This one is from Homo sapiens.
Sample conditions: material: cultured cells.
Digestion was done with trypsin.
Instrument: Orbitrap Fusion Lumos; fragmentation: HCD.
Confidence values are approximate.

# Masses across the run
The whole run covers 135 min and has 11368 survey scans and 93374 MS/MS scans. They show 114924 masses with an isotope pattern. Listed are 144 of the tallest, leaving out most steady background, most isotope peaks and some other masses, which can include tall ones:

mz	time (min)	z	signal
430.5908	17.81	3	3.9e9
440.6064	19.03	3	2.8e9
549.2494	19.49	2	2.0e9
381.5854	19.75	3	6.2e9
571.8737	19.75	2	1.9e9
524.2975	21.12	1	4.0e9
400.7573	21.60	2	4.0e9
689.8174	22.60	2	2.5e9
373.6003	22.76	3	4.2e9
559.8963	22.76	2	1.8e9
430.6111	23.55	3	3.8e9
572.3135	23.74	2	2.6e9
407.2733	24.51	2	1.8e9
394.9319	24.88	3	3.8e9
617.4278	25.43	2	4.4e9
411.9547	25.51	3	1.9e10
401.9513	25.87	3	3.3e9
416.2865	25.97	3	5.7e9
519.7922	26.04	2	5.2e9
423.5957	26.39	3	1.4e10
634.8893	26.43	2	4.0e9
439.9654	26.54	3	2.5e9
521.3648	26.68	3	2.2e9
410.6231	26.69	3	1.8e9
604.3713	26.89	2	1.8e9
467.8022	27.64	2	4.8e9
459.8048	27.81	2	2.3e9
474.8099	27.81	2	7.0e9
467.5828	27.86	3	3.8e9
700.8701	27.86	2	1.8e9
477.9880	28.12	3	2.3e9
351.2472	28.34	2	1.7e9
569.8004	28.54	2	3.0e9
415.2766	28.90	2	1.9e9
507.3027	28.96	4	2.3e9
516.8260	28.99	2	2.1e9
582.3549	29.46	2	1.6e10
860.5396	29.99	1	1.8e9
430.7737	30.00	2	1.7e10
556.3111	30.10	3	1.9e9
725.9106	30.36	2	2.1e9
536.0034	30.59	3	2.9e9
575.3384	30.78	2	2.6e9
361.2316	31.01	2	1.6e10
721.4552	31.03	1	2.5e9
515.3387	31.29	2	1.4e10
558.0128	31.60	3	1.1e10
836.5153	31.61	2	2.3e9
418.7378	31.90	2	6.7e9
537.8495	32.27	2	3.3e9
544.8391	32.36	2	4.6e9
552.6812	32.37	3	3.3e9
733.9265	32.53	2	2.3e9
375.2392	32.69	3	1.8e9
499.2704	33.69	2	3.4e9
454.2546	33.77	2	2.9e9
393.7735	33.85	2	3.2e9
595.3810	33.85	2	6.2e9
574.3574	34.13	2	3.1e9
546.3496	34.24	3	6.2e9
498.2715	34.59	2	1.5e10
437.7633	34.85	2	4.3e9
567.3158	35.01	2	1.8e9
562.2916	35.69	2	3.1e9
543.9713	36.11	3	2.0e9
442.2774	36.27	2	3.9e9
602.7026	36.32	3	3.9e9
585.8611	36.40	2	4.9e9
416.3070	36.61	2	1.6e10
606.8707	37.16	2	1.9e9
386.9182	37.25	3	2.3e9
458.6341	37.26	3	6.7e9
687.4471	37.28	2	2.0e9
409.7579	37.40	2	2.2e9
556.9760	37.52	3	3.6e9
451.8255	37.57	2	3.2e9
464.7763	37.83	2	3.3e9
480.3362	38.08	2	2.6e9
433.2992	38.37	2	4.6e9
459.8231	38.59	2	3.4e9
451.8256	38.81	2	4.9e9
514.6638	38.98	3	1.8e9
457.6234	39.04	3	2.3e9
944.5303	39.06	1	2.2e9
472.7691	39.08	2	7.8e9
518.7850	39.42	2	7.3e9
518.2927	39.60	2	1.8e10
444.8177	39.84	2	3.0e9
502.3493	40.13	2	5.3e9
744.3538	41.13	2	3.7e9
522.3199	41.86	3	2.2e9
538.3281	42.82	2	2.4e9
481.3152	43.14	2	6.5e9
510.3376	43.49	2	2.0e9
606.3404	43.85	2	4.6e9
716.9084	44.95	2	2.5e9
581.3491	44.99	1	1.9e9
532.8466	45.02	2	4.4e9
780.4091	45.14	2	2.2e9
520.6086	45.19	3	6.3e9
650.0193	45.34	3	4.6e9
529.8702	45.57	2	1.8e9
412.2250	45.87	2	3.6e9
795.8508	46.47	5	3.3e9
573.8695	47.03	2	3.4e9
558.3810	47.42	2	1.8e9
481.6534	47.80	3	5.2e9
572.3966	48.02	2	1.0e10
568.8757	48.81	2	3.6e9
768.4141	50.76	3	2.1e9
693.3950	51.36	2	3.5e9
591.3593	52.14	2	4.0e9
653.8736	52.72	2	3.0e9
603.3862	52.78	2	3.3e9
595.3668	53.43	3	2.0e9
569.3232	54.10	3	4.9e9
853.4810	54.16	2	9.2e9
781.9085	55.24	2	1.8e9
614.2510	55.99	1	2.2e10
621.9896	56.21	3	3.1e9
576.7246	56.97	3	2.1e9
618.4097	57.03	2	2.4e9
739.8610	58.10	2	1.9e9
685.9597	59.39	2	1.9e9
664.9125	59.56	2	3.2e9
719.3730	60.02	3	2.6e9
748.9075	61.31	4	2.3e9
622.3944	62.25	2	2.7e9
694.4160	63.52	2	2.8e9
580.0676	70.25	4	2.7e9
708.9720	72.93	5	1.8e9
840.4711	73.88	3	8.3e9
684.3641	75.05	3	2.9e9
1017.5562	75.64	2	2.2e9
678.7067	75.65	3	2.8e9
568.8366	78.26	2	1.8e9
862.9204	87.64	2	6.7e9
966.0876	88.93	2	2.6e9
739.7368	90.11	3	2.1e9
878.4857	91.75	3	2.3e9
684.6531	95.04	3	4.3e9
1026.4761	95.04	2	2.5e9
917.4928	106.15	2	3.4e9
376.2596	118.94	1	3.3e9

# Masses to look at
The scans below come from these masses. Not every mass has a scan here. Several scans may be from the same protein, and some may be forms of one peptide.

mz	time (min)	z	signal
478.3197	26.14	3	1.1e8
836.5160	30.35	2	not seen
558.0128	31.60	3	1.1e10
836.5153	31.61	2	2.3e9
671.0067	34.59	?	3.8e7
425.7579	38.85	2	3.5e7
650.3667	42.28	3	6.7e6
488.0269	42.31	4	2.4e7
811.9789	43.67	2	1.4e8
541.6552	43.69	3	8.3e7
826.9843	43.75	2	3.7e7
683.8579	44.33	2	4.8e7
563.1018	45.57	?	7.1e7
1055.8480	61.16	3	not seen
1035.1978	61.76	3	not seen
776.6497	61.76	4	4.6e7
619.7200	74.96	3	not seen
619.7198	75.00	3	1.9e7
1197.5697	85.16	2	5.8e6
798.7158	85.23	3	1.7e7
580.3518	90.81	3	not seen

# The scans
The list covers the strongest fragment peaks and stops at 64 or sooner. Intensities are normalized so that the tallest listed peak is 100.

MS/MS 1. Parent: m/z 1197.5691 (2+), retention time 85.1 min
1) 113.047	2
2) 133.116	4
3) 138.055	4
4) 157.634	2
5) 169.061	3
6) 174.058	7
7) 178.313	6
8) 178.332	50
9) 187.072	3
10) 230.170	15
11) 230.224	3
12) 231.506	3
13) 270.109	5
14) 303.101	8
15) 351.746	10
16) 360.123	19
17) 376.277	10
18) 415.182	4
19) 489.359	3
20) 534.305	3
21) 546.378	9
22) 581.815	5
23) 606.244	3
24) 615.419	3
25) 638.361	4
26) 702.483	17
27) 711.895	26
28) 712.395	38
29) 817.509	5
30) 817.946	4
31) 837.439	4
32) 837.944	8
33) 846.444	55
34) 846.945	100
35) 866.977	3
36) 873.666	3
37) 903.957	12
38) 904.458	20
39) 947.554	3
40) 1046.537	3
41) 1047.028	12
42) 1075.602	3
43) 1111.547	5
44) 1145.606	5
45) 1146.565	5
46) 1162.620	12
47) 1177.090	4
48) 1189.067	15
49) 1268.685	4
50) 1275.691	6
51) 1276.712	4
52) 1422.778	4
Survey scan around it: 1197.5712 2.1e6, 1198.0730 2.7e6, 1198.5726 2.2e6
Putative peptide: (ac)-MEGLDDGPDFLSEEDRGLK(tmt), 0.99
From: Sorting nexin-6 (SNX6, Q9UNH7)
Interpreted peaks: internal-EG-H2O (169.061), b1 (174.058), internal-EG (187.072), cleaved tag (230.170), internal-DGP (270.109), b2 (303.101), b3 (360.123), y1 (376.277), internal-EGLD (415.182), y2 (489.359), y3 (546.378), y9++ (638.361), y4 (702.483), y10++ (711.895), y10++ iso1 (712.395), y5 (817.509), y13-H2O++ (837.439), y13-H2O++ iso1 (837.944), y13++ (846.444), y13++ iso1 (846.945), y14++ (903.957), y14++ iso1 (904.458), y17++ (1046.537), y7 (1075.602), y8-NH3 (1145.606), y8 (1162.620), prec-NH3++ (1189.067), y10 (1422.778)

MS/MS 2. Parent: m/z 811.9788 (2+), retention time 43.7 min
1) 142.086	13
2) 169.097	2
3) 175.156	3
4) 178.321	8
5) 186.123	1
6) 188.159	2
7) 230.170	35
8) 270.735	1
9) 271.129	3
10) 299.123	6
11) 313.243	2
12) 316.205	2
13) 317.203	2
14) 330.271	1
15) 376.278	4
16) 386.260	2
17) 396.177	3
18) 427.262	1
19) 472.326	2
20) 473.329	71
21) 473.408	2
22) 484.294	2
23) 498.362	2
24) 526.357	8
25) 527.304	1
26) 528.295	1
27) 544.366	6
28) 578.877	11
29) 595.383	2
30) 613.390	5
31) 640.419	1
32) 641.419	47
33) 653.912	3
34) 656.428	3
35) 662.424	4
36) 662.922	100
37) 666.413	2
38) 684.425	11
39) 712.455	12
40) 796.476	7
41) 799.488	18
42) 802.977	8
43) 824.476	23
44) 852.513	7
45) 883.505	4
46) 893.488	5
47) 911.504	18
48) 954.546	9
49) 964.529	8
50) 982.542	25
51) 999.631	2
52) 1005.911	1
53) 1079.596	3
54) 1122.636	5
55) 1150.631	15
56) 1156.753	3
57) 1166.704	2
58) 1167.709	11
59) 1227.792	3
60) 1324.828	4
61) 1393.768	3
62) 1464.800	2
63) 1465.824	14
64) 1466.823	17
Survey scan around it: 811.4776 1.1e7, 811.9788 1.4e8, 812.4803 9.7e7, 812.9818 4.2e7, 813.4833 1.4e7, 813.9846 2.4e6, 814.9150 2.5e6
Putative peptide: (ac)-PEPTK(tmt)SAPAPK(tmt), 0.99
From: Histone H2B type 1-D (H2BC5, P58876)
Interpreted peaks: internal-AP (169.097), cleaved tag (230.170), y1 (376.278), y2 (473.329), y3-H2O (526.357), y3 (544.366), y7++ (578.877), internal-K(tmt)SAP (613.390), y4 (641.419), y5 (712.455), a5 (796.476), y6 (799.488), prec-H2O++ (802.977), b5 (824.476), a6 (883.505), b6-H2O (893.488), b6 (911.504), a7 (954.546), b7-H2O (964.529), b7 (982.542), b8 (1079.596), a9 (1122.636), b9 (1150.631), y7 (1156.753)

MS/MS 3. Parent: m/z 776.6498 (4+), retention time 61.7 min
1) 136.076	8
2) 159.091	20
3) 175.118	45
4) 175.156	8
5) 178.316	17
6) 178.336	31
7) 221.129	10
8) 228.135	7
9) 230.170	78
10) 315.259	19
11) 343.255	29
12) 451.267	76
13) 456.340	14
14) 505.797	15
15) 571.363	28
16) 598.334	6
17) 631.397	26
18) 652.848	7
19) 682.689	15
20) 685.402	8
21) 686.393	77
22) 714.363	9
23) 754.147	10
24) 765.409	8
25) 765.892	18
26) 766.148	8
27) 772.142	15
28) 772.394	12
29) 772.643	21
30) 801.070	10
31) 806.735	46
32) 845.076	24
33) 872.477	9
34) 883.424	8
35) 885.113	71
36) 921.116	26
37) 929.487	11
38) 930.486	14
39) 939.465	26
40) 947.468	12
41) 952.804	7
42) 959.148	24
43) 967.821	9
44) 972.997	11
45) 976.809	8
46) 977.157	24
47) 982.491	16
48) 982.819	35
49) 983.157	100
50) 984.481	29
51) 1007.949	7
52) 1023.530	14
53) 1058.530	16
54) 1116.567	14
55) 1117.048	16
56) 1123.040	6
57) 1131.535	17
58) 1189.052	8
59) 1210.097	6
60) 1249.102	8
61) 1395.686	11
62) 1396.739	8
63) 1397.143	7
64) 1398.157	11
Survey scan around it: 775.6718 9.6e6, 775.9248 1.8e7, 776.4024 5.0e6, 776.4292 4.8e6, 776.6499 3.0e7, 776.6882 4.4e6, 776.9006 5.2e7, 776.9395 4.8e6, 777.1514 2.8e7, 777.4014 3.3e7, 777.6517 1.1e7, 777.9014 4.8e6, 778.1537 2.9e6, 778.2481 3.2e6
Putative peptide: (tmt)-ILDDWGETC(cam)K(tmt)GC(cam)AEK(tmt)SDYIR, 0.99
From: Mesencephalic astrocyte-derived neurotrophic factor (MANF, P55145)
Interpreted peaks: immonium Y (136.076), immonium W (159.091), y1 (175.118), cleaved tag (230.170), a1 (315.259), b1 (343.255), y3 (451.267), b2 (456.340), y6++ (505.797), b3 (571.363), y13+++ (682.689), b4 (686.393), y10++ (714.363), prec-H2O++++ (772.142), prec-NH3++++ (772.394), prec-NH3++++ iso1 (772.643), y16+++ (806.735), y17+++ (845.076), b5 (872.477), y18+++ (883.424), b17+++ (885.113), y19+++ (921.116), b6 (929.487), b18+++ (939.465), b12++ (947.468), y12++ (972.997), b19+++ (977.157), y13++ (1023.530), b7 (1058.530), y15++ (1116.567)

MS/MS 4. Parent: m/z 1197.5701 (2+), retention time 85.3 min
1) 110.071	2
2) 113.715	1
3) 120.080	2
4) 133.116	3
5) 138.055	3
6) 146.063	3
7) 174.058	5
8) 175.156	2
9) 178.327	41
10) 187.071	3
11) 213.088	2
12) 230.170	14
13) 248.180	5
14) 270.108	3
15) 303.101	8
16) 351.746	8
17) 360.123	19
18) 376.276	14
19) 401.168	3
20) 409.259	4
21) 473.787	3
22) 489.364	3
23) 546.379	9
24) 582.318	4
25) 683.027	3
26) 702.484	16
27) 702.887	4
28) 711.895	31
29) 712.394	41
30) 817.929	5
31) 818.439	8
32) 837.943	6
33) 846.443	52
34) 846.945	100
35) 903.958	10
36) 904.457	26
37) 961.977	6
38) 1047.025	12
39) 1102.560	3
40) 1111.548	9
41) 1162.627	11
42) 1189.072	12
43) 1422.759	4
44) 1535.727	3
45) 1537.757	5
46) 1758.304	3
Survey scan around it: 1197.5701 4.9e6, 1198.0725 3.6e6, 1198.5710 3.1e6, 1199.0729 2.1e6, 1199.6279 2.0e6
Same precursor as scan 1 and at about the same time. Recurring here: scan 1's y1, y2, y3, y4, y8, y10++, y13++ and y14++.
Putative peptide: (ac)-MEGLDDGPDFLSEEDRGLK(tmt), 0.99
From: Sorting nexin-6 (SNX6, Q9UNH7)
Interpreted peaks: immonium F (120.080), a1 (146.063), b1 (174.058), internal-EG (187.071), internal-PD (213.088), cleaved tag (230.170), internal-DGP (270.108), b2 (303.101), b3 (360.123), y1 (376.276), internal-GLDD (401.168), y2 (489.364), y3 (546.379), y4 (702.484), y10-H2O++ (702.887), y10++ (711.895), y10++ iso1 (712.394), y12++ (817.929), y13++ (846.443), y13++ iso1 (846.945), y14++ (903.958), y8 (1162.627)

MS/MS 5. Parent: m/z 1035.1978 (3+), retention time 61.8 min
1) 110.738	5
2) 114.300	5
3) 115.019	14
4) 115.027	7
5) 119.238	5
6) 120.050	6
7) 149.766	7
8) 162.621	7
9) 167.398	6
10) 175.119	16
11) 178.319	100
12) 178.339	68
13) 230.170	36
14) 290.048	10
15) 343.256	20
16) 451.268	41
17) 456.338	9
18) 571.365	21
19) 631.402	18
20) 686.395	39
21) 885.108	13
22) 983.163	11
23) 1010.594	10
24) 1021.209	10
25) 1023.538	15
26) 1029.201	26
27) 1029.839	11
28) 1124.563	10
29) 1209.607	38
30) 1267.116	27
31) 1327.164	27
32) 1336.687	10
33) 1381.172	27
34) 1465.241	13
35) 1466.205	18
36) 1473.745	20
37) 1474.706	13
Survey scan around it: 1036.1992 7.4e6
Same neutral mass as scan 3, in a different charge state and at about the same time. Shared peaks include scan 3's b1, b2, b3, b4, y1, y3 and y13++.
Putative peptide: (tmt)-ILDDWGETC(cam)K(tmt)GC(cam)AEK(tmt)SDYIR, 0.90
From: Mesencephalic astrocyte-derived neurotrophic factor (MANF, P55145)
Interpreted peaks: y1 (175.119), cleaved tag (230.170), b1 (343.256), y3 (451.268), b2 (456.338), b3 (571.365), b4 (686.395), y6 (1010.594), y13++ (1023.538), prec-H2O+++ (1029.201), y16++ (1209.607), y17++ (1267.116), b17++ (1327.164), y19++ (1381.172), b19++ (1465.241)

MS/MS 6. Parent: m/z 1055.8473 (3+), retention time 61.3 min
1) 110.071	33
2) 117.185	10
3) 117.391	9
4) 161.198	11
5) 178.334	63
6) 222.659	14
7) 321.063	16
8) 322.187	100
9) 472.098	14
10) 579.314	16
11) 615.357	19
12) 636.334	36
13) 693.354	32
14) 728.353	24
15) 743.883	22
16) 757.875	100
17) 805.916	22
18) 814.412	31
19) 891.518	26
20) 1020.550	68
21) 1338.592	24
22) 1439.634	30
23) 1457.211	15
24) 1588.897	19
Putative peptide: (tmt)-GQVTLYEHNNELVTGSSYESPPPDFR, 0.90
From: Aladin (AAAS, Q9NRG9)
Interpreted peaks: immonium H (110.071), y2 (322.187), b8++ (579.314), b4 (615.357), b9++ (636.334), b10++ (693.354), b11++ (757.875), b12-NH3++ (805.916), b12++ (814.412), b6 (891.518), b7 (1020.550), y12 (1338.592), y13 (1439.634)

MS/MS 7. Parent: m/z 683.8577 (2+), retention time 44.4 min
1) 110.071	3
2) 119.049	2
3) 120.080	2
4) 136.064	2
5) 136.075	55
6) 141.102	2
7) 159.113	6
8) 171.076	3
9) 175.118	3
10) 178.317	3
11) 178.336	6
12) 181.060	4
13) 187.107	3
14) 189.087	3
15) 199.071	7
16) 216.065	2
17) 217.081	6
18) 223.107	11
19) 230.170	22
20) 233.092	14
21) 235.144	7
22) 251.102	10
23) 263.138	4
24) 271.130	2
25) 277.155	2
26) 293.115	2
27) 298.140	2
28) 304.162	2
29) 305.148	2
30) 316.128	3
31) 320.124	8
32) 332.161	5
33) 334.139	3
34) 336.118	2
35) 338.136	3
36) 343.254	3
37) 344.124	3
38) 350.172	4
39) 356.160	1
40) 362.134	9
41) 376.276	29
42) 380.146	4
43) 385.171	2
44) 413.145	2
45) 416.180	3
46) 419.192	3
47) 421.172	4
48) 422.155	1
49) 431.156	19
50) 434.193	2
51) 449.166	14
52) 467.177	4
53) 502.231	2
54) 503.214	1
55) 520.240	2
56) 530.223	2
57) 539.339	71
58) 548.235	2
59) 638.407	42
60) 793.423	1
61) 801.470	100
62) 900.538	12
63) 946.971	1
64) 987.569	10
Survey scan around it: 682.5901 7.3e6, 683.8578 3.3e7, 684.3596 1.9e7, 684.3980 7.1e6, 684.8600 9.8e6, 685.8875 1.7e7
Putative peptide: ESYSVYVYK(tmt), 0.99
From: Histone H2B type 1-D (H2BC5, P58876) (or a close relative)
Interpreted peaks: immonium Y (136.075), internal-SV-CO (159.113), internal-SV (187.107), a2 (189.087), b2-H2O (199.071), b2 (217.081), internal-SY-CO (223.107), cleaved tag (230.170), internal-SY-H2O (233.092), internal-VY-CO (235.144), internal-SY (251.102), internal-VY (263.138), internal-SYS-H2O (320.124), internal-YSV-H2O (332.161), internal-SYS (338.136), internal-YSV (350.172), b3-H2O (362.134), y1 (376.276), b3 (380.146), b4-H2O (449.166), b4 (467.177), y2 (539.339), b5-H2O (548.235), y3 (638.407), y4 (801.470), y5 (900.538), y6 (987.569)

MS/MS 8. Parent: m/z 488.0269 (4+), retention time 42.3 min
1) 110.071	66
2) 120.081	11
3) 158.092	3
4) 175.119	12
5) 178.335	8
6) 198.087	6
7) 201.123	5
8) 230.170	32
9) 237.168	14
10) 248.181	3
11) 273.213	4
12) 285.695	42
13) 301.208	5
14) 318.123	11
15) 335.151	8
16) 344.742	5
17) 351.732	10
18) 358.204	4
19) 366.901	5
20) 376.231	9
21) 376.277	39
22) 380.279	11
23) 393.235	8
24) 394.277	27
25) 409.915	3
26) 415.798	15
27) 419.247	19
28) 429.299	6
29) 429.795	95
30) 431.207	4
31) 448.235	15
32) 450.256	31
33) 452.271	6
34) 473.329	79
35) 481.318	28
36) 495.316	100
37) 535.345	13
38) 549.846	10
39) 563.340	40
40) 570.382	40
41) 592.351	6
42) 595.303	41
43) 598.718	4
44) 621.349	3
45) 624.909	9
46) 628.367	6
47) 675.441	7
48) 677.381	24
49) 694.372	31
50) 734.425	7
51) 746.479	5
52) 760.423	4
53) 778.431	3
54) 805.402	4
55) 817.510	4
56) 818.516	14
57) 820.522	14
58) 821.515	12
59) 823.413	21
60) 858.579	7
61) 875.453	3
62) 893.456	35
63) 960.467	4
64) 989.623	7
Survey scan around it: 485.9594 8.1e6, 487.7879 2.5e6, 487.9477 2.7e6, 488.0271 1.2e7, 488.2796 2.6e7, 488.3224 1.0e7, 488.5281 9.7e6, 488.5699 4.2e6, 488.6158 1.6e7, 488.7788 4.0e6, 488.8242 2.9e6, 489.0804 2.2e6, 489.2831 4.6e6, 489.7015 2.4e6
Putative peptide: (tmt)-K(tmt)TVAMHEVFLC(cam)R, 0.99
From: Sorting nexin-6 (SNX6, Q9UNH7)
Interpreted peaks: immonium H (110.071), immonium F (120.081), y1-NH3 (158.092), y1 (175.119), internal-TV (201.123), cleaved tag (230.170), y2-NH3 (318.123), y2 (335.151), b2++ (344.742), b6+++ (376.231), b3++ (394.277), b7+++ (419.247), b4++ (429.795), y3-NH3 (431.207), y3 (448.235), b8+++ (452.271), b5++ (495.316), y4 (595.303), b7++ (628.367), y5 (694.372), y6-H2O (805.402), y6 (823.413), b4 (858.579), y7 (960.467), b5 (989.623)
Probably co-isolated: (tmt)-YGINTDPPK(tmt) (3+), giving y1 (376.277), b2 (450.256), y2 (473.329), b3 (563.340), y3 (570.382), b4 (677.381), b5 (778.431), b6 (893.456)

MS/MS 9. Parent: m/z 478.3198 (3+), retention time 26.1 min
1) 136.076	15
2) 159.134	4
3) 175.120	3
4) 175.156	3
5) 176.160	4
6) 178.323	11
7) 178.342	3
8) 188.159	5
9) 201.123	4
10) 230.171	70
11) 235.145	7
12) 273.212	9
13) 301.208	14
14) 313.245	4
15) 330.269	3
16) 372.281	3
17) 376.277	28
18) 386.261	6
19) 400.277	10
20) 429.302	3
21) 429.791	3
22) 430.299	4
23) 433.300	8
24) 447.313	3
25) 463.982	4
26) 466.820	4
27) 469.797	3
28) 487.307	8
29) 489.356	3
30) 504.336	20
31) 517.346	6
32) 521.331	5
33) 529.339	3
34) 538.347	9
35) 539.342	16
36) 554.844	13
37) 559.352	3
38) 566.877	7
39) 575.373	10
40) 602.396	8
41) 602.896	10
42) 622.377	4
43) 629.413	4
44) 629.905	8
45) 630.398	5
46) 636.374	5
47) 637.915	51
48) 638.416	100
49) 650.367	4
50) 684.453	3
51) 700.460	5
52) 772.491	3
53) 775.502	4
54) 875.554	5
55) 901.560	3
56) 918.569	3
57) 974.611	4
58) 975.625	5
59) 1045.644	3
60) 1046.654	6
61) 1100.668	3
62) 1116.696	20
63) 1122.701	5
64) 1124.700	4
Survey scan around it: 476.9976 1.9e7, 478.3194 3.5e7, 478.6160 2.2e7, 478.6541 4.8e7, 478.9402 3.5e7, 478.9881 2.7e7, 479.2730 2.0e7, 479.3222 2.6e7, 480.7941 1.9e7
Putative peptide: (tmt)-AVTK(tmt)AQK(tmt), 0.99
From: Histone H2B type 1-D (H2BC5, P58876) (or a close relative)
Interpreted peaks: cleaved tag (230.171), a1 (273.212), b1 (301.208), a2 (372.281), y1 (376.277), b2 (400.277), b4++ (429.791), y4++ (466.820), y2-NH3 (487.307), y2 (504.336), y5++ (517.346), b6++ (529.339), y6++ (566.877), y3 (575.373)

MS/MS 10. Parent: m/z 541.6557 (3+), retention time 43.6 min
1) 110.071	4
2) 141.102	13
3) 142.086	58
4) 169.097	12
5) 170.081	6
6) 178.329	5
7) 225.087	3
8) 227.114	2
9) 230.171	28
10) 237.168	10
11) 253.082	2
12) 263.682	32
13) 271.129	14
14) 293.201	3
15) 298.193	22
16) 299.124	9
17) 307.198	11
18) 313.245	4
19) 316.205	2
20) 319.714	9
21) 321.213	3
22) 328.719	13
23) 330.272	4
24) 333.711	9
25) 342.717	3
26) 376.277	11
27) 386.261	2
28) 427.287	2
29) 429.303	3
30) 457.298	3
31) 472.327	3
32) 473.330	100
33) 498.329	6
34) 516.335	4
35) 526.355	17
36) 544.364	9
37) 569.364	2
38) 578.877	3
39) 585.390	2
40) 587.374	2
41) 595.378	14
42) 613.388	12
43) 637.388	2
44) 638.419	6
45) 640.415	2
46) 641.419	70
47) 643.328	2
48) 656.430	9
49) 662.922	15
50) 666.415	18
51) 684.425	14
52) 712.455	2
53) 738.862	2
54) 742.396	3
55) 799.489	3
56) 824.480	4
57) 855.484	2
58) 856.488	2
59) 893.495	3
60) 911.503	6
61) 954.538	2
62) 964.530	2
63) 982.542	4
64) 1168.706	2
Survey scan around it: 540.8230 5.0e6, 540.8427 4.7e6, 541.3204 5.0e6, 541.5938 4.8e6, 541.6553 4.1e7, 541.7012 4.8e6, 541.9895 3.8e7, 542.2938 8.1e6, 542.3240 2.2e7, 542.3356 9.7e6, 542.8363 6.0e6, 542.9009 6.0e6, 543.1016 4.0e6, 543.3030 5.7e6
Same neutral mass as scan 2, in a different charge state and at about the same time. The peaks in common include scan 2's b7, y1, y2, y3, y4, y5, y6 and y7++.
Putative peptide: (ac)-PEPTK(tmt)SAPAPK(tmt), 0.99
From: Histone H2B type 1-D (H2BC5, P58876)
Interpreted peaks: cleaved tag (230.171), y2++ (237.168), y4++ (321.213), y1 (376.277), y2 (473.330), internal-K(tmt)SA (516.335), y3-H2O (526.355), y3 (544.364), y7++ (578.877), internal-K(tmt)SAP (613.388), y4 (641.419), y5 (712.455), y6 (799.489), b5 (824.480), b6-H2O (893.495), b6 (911.503), b7-H2O (964.530), b7 (982.542)

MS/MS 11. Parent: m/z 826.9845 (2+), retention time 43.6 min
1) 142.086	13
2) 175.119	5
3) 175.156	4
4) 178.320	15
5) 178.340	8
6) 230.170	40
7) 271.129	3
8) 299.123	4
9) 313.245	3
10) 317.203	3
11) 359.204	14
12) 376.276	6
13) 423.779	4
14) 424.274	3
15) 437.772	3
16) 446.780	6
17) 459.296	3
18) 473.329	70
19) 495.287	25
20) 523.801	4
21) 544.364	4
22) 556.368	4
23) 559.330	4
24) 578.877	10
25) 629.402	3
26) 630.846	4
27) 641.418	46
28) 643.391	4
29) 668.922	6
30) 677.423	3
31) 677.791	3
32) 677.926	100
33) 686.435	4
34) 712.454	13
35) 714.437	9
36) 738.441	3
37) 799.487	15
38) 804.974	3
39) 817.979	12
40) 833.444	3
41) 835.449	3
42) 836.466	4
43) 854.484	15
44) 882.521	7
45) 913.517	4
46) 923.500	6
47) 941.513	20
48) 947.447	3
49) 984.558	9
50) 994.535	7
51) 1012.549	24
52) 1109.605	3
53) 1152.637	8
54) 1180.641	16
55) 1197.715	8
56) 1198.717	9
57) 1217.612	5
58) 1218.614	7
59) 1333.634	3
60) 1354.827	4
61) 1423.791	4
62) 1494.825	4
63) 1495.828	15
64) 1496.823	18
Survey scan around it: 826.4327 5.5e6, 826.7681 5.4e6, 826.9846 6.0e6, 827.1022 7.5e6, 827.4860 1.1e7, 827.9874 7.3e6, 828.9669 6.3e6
Relative to scan 10, the neutral mass is about 30.01 Da heavier. Recurring here: scan 10's y1, y2, y3, y4, y5 and y6. Shifted by that mass: that scan's b5 to 854.484, b6 to 941.513, b7 to 1012.549.
Putative peptide: (tmt)-PEPTK(lac)SAPAPK(tmt), 0.75
From: Histone H2B type 1-D (H2BC5, P58876), if the peptide is right
Interpreted peaks: cleaved tag (230.170), y1 (376.276), y2 (473.329), y3 (544.364), y4 (641.418), y5 (712.454), y6 (799.487), prec-H2O++ (817.979), b5-H2O (836.466), b5 (854.484), a6 (913.517), b6-H2O (923.500), b6 (941.513), a7 (984.558), b7-H2O (994.535), b7 (1012.549), b8 (1109.605), b9 (1180.641)

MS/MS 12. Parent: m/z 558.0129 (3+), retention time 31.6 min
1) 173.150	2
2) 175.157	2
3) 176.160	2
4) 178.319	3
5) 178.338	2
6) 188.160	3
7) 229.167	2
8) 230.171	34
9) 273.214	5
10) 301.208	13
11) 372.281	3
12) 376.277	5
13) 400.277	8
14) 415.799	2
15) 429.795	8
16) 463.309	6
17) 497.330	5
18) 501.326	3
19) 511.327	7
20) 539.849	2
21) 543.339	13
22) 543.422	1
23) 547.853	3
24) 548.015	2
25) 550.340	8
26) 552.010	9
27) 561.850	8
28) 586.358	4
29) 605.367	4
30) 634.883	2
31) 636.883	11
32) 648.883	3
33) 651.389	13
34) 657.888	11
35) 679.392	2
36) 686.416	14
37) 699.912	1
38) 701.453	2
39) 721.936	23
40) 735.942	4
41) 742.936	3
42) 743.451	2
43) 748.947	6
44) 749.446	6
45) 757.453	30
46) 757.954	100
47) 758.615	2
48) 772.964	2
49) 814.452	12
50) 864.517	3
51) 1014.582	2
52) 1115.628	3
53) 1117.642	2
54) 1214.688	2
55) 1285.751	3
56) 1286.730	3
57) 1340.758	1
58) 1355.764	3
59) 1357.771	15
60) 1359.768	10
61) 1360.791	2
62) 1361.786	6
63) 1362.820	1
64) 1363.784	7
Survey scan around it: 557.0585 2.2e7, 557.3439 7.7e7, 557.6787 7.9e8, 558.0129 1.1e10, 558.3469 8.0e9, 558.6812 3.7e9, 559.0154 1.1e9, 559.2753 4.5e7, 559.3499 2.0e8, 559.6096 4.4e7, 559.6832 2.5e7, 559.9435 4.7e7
Putative peptide: (tmt)-AVTK(tmt)YTSSK(tmt), 0.99
From: Histone H2B type 1-D (H2BC5, P58876) (or a close relative)
Interpreted peaks: cleaved tag (230.171), a1 (273.214), b1 (301.208), a2 (372.281), y1 (376.277), b2 (400.277), b4++ (429.795), y2 (463.309), b3 (501.326), b5++ (511.327), y3 (550.340), prec-H2O+++ (552.010), b6++ (561.850), y6++ (586.358), b7++ (605.367), y7++ (636.883), b8++ (648.883), y4 (651.389), y8++ (686.416), y5 (814.452)

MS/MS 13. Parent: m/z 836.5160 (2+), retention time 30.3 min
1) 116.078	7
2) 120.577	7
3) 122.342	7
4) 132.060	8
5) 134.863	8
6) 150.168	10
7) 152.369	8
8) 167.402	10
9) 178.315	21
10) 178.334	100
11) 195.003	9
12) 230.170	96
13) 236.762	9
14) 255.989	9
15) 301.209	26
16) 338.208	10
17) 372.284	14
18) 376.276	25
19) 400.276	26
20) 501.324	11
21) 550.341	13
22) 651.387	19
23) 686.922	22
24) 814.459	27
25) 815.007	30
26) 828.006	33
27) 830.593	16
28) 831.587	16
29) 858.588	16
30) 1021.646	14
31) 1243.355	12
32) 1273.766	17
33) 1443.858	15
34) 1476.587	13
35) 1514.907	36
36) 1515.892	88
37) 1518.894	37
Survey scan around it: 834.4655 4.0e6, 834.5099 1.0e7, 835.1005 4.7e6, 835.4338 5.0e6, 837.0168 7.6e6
Same neutral mass as scan 12, at another charge. Shared peaks include that scan's b1, b2, b3, y1, y3, y4 and y5.
Putative peptide: (tmt)-AVTK(tmt)YTSSK(tmt), 0.99
From: Histone H2B type 1-D (H2BC5, P58876) (or a close relative)
Interpreted peaks: cleaved tag (230.170), b1 (301.209), a2 (372.284), y1 (376.276), b2 (400.276), b3 (501.324), y3 (550.341), y4 (651.387), y5 (814.459), prec-NH3++ (828.006), a4 (830.593), b4 (858.588), b5 (1021.646)

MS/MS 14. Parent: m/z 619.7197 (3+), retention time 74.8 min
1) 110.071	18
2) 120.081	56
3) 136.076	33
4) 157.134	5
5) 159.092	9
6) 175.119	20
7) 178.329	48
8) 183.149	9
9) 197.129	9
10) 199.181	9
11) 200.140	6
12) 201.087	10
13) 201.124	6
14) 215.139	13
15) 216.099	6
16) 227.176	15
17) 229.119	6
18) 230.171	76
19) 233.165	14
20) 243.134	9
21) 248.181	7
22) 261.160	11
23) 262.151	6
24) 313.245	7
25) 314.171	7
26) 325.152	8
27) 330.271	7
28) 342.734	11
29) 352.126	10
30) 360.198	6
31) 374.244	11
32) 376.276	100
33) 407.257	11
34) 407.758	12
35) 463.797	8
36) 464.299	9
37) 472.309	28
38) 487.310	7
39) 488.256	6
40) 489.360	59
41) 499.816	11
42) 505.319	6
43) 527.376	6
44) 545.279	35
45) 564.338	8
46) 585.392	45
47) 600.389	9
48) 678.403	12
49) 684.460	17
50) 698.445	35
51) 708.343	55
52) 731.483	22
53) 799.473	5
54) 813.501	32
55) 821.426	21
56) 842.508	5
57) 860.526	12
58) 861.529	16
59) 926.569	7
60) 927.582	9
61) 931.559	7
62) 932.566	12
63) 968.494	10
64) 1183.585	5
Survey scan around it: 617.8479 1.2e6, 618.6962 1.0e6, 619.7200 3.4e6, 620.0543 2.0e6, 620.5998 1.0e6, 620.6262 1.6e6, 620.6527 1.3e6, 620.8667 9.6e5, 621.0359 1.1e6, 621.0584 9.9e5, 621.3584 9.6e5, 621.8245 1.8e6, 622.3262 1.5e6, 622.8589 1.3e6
Putative peptide: K(tmt)NLVELAELELK(tmt), 0.95
From: Sorting nexin-6 (SNX6, Q9UNH7)
Interpreted peaks: cleaved tag (230.171), internal-ELA (314.171), a1 (330.271), b4++ (342.734), y1 (376.276), b5++ (407.257), b5++ iso1 (407.758), b6++ (463.797), b2 (472.309), y2 (489.360), b3 (585.392), y3-H2O (600.389), b4 (684.460), y4 (731.483), b5 (813.501), y5-H2O (842.508), y5 (860.526), y6 (931.559)

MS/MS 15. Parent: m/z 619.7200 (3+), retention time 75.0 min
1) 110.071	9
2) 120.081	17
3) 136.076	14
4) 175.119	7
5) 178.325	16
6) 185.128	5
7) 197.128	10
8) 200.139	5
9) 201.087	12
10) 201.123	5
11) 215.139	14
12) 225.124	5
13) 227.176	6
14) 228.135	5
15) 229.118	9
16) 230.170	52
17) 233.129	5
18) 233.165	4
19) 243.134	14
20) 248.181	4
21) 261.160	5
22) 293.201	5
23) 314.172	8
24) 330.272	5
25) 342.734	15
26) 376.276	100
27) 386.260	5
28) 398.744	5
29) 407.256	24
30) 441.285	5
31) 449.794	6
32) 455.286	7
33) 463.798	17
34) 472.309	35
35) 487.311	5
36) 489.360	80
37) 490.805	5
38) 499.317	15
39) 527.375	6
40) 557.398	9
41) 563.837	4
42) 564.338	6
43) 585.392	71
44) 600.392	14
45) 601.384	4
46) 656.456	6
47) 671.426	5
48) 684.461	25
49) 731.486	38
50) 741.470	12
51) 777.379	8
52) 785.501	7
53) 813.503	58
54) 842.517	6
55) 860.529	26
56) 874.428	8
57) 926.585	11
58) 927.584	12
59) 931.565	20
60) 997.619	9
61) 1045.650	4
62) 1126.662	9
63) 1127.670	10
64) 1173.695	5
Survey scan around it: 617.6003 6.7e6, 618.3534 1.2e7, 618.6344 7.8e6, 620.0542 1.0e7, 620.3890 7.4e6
The same precursor as scan 14 and at about the same time. Shared peaks include scan 14's b5, b5++, b6++, y1, y2, y4, y5 and y6.
Putative peptide: K(tmt)NLVELAELELK(tmt), 0.75; (tmt)-KNLVELAELELK(tmt), 0.25
The doubt is over which residue is modified.
From: Sorting nexin-6 (SNX6, Q9UNH7)
Interpreted peaks (top candidate): internal-LA (185.128), internal-NL-CO (200.139), internal-AE (201.087), internal-VE-CO (201.123), internal-EL-CO (215.139), internal-EL-H2O (225.124), internal-NL (228.135), internal-VE (229.118), cleaved tag (230.170), internal-EL (243.134), b3++ (293.201), internal-ELA (314.172), a1 (330.272), b4++ (342.734), y1 (376.276), b5-NH3++ (398.744), b5++ (407.256), b2-NH3 (455.286), b6++ (463.798), b2 (472.309), y2 (489.360), b7-NH3++ (490.805), b7++ (499.317), a3 (557.398), b8++ (563.837), b8++ iso1 (564.338), b3 (585.392), y3-H2O (600.392), b4 (684.461), y4 (731.486), b5 (813.503), y5-H2O (842.517), y5 (860.529), b6 (926.585), b6 iso1 (927.584), y6 (931.565), b7 (997.619), b8 (1126.662), b8 iso1 (1127.670), y8 (1173.695)

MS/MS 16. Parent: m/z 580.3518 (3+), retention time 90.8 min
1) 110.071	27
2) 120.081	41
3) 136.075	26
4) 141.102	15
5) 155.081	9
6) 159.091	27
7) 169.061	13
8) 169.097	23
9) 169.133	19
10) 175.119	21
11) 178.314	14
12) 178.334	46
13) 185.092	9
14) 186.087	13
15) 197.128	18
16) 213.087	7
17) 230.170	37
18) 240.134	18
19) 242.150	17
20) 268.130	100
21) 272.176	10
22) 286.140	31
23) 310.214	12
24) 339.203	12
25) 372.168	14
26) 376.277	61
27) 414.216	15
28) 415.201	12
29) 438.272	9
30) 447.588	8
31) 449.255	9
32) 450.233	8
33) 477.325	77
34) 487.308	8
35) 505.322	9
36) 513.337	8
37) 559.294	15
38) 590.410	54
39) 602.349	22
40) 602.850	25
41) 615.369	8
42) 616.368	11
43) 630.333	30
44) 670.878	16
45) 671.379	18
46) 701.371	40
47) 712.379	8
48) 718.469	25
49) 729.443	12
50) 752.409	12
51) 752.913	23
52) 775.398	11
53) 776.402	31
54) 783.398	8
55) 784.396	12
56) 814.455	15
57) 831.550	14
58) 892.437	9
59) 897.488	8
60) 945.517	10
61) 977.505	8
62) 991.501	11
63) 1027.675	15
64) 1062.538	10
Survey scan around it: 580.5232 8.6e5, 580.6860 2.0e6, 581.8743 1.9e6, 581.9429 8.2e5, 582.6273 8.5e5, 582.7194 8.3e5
Putative peptide: GQWINLPVLQLTK(tmt), 0.99
From: Aladin (AAAS, Q9NRG9)
Interpreted peaks: immonium W (159.091), b2-NH3 (169.061), b2 (186.087), cleaved tag (230.170), internal-LPV (310.214), b3 (372.168), y1 (376.277), internal-WIN (414.216), internal-INLP (438.272), y2 (477.325), y3 (590.410), b6 (712.379), y4 (718.469), y5 (831.550), y7 (1027.675)

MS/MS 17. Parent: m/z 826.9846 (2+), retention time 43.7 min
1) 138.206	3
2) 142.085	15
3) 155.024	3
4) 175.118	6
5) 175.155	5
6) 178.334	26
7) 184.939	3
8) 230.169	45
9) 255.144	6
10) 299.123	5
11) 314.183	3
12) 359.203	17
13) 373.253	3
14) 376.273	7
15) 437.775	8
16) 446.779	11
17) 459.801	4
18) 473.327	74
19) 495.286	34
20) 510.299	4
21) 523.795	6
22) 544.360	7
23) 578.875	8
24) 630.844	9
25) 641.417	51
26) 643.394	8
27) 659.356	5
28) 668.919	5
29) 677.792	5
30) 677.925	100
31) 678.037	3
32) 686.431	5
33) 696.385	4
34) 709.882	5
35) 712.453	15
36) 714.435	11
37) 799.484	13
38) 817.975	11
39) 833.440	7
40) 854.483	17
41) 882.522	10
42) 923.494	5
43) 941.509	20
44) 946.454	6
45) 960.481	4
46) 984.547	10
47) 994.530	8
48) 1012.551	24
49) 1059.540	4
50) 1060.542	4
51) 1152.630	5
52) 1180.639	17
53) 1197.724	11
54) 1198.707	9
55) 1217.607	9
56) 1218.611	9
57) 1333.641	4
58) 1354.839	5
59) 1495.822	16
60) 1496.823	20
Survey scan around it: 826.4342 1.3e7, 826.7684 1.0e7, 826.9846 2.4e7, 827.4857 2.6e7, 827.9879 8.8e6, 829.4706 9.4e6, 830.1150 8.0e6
Relative to scan 10, the neutral mass is about 30.01 Da heavier. The peaks in common include that scan's y1, y2, y3, y4, y5 and y6. Moved by the same mass: that scan's b5 to 854.483, b6 to 941.509, b7 to 1012.551.
Putative peptide: (tmt)-PEPTK(lac)SAPAPK(tmt), 0.75
From: Histone H2B type 1-D (H2BC5, P58876), if the peptide is right
Interpreted peaks: cleaved tag (230.169), y1 (376.273), y2 (473.327), y3 (544.360), b10-NH3++ (630.844), y4 (641.417), y5 (712.453), y6 (799.484), prec-H2O++ (817.975), b5 (854.483), b6-H2O (923.494), b6 (941.509), b7-H2O (994.530), b7 (1012.551), b9 (1180.639)

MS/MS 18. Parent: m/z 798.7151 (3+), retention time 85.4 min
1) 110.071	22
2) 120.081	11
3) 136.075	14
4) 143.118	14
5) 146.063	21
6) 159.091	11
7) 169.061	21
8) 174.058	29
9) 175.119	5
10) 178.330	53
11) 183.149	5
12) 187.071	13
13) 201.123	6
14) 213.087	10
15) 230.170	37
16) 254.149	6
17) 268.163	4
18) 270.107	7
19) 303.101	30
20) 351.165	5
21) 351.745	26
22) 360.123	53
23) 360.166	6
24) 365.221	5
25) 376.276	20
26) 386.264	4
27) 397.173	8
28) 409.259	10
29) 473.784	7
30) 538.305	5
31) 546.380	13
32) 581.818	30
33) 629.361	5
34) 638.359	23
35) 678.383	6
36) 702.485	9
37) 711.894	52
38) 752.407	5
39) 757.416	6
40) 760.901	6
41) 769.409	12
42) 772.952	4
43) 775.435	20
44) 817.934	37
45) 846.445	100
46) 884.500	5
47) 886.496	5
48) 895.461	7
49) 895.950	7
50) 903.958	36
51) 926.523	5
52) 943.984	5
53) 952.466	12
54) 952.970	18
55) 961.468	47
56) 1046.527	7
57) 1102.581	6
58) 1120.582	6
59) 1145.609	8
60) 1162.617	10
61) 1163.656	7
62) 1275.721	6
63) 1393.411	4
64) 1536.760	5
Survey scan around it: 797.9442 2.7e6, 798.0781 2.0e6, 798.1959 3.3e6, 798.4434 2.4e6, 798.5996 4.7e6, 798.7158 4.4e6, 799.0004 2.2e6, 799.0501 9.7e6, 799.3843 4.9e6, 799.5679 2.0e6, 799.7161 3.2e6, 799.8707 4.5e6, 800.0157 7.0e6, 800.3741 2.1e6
Same neutral mass as scan 1, in a different charge state and at about the same time. Recurring here: scan 1's y3, y4, y8, y9++, y10++, y13++, y14++ and y17++.
Putative peptide: (ac)-MEGLDDGPDFLSEEDRGLK(tmt), 0.99
From: Sorting nexin-6 (SNX6, Q9UNH7)
Interpreted peaks: immonium F (120.081), a1 (146.063), internal-EG-H2O (169.061), b1 (174.058), internal-EG (187.071), internal-LS (201.123), internal-PD (213.087), cleaved tag (230.170), internal-DGP (270.107), b2 (303.101), y4++ (351.745), b3 (360.123), y1 (376.276), y5++ (409.259), y6++ (473.784), y7++ (538.305), y3 (546.380), y8++ (581.818), y9-H2O++ (629.361), y9++ (638.359), y4 (702.485), y10++ (711.894), y11-NH3++ (760.901), y11++ (769.409), y12++ (817.934), y13++ (846.445), y14++ (903.958), y15-H2O++ (952.466), y15-H2O++ iso1 (952.970), y15++ (961.468), y17++ (1046.527), y8-NH3 (1145.609), y8 (1162.617), y9 (1275.721)

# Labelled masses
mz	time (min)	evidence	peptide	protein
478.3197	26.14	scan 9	(tmt)-AVTK(tmt)AQK(tmt)	H2BC5 (or a close relative)
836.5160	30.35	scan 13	(tmt)-AVTK(tmt)YTSSK(tmt)	H2BC5 (or a close relative)
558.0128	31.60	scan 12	(tmt)-AVTK(tmt)YTSSK(tmt)	H2BC5 (or a close relative)
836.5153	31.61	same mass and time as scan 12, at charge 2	(tmt)-AVTK(tmt)YTSSK(tmt)	H2BC5 (or a close relative)
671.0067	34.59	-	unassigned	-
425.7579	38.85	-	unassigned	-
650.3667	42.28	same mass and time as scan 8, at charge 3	(tmt)-K(tmt)TVAMHEVFLC(cam)R	SNX6
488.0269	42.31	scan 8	(tmt)-K(tmt)TVAMHEVFLC(cam)R	SNX6
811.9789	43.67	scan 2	(ac)-PEPTK(tmt)SAPAPK(tmt)	H2BC5
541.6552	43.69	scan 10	(ac)-PEPTK(tmt)SAPAPK(tmt)	H2BC5
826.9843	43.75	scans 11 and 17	(tmt)-PEPTK(lac)SAPAPK(tmt) (uncertain)	H2BC5, if the peptide is right
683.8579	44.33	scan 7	ESYSVYVYK(tmt)	H2BC5 (or a close relative)
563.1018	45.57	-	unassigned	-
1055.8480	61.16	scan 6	(tmt)-GQVTLYEHNNELVTGSSYESPPPDFR	AAAS
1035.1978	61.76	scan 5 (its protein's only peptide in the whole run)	(tmt)-ILDDWGETC(cam)K(tmt)GC(cam)AEK(tmt)SDYIR	MANF (rests on one peptide)
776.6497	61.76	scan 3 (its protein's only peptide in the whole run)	(tmt)-ILDDWGETC(cam)K(tmt)GC(cam)AEK(tmt)SDYIR	MANF (rests on one peptide)
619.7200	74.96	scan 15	K(tmt)NLVELAELELK(tmt) (site uncertain)	SNX6
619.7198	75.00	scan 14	K(tmt)NLVELAELELK(tmt)	SNX6
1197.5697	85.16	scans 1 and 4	(ac)-MEGLDDGPDFLSEEDRGLK(tmt)	SNX6
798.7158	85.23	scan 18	(ac)-MEGLDDGPDFLSEEDRGLK(tmt)	SNX6
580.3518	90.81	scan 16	GQWINLPVLQLTK(tmt)	AAAS

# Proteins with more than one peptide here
- Scans 1, 4, 8, 14, 15 and 18: 3 peptides of Sorting nexin-6 (SNX6, Q9UNH7). These scans cover residues 2-20, 139-150 and 375-386 of its 406 residues.
- Scans 2, 7, 9, 10, 12 and 13: 4 peptides of Histone H2B type 1-D (H2BC5, P58876). These scans cover residues 2-12, 18-24, 36-44 and 118-126 of its 126 residues. 3 of the peptides could also come from a close relative. Scans 11 and 17 may belong here too.
- Scans 6 and 16: 2 peptides of Aladin (AAAS, Q9NRG9). These scans cover residues 14-52 of its 546 residues.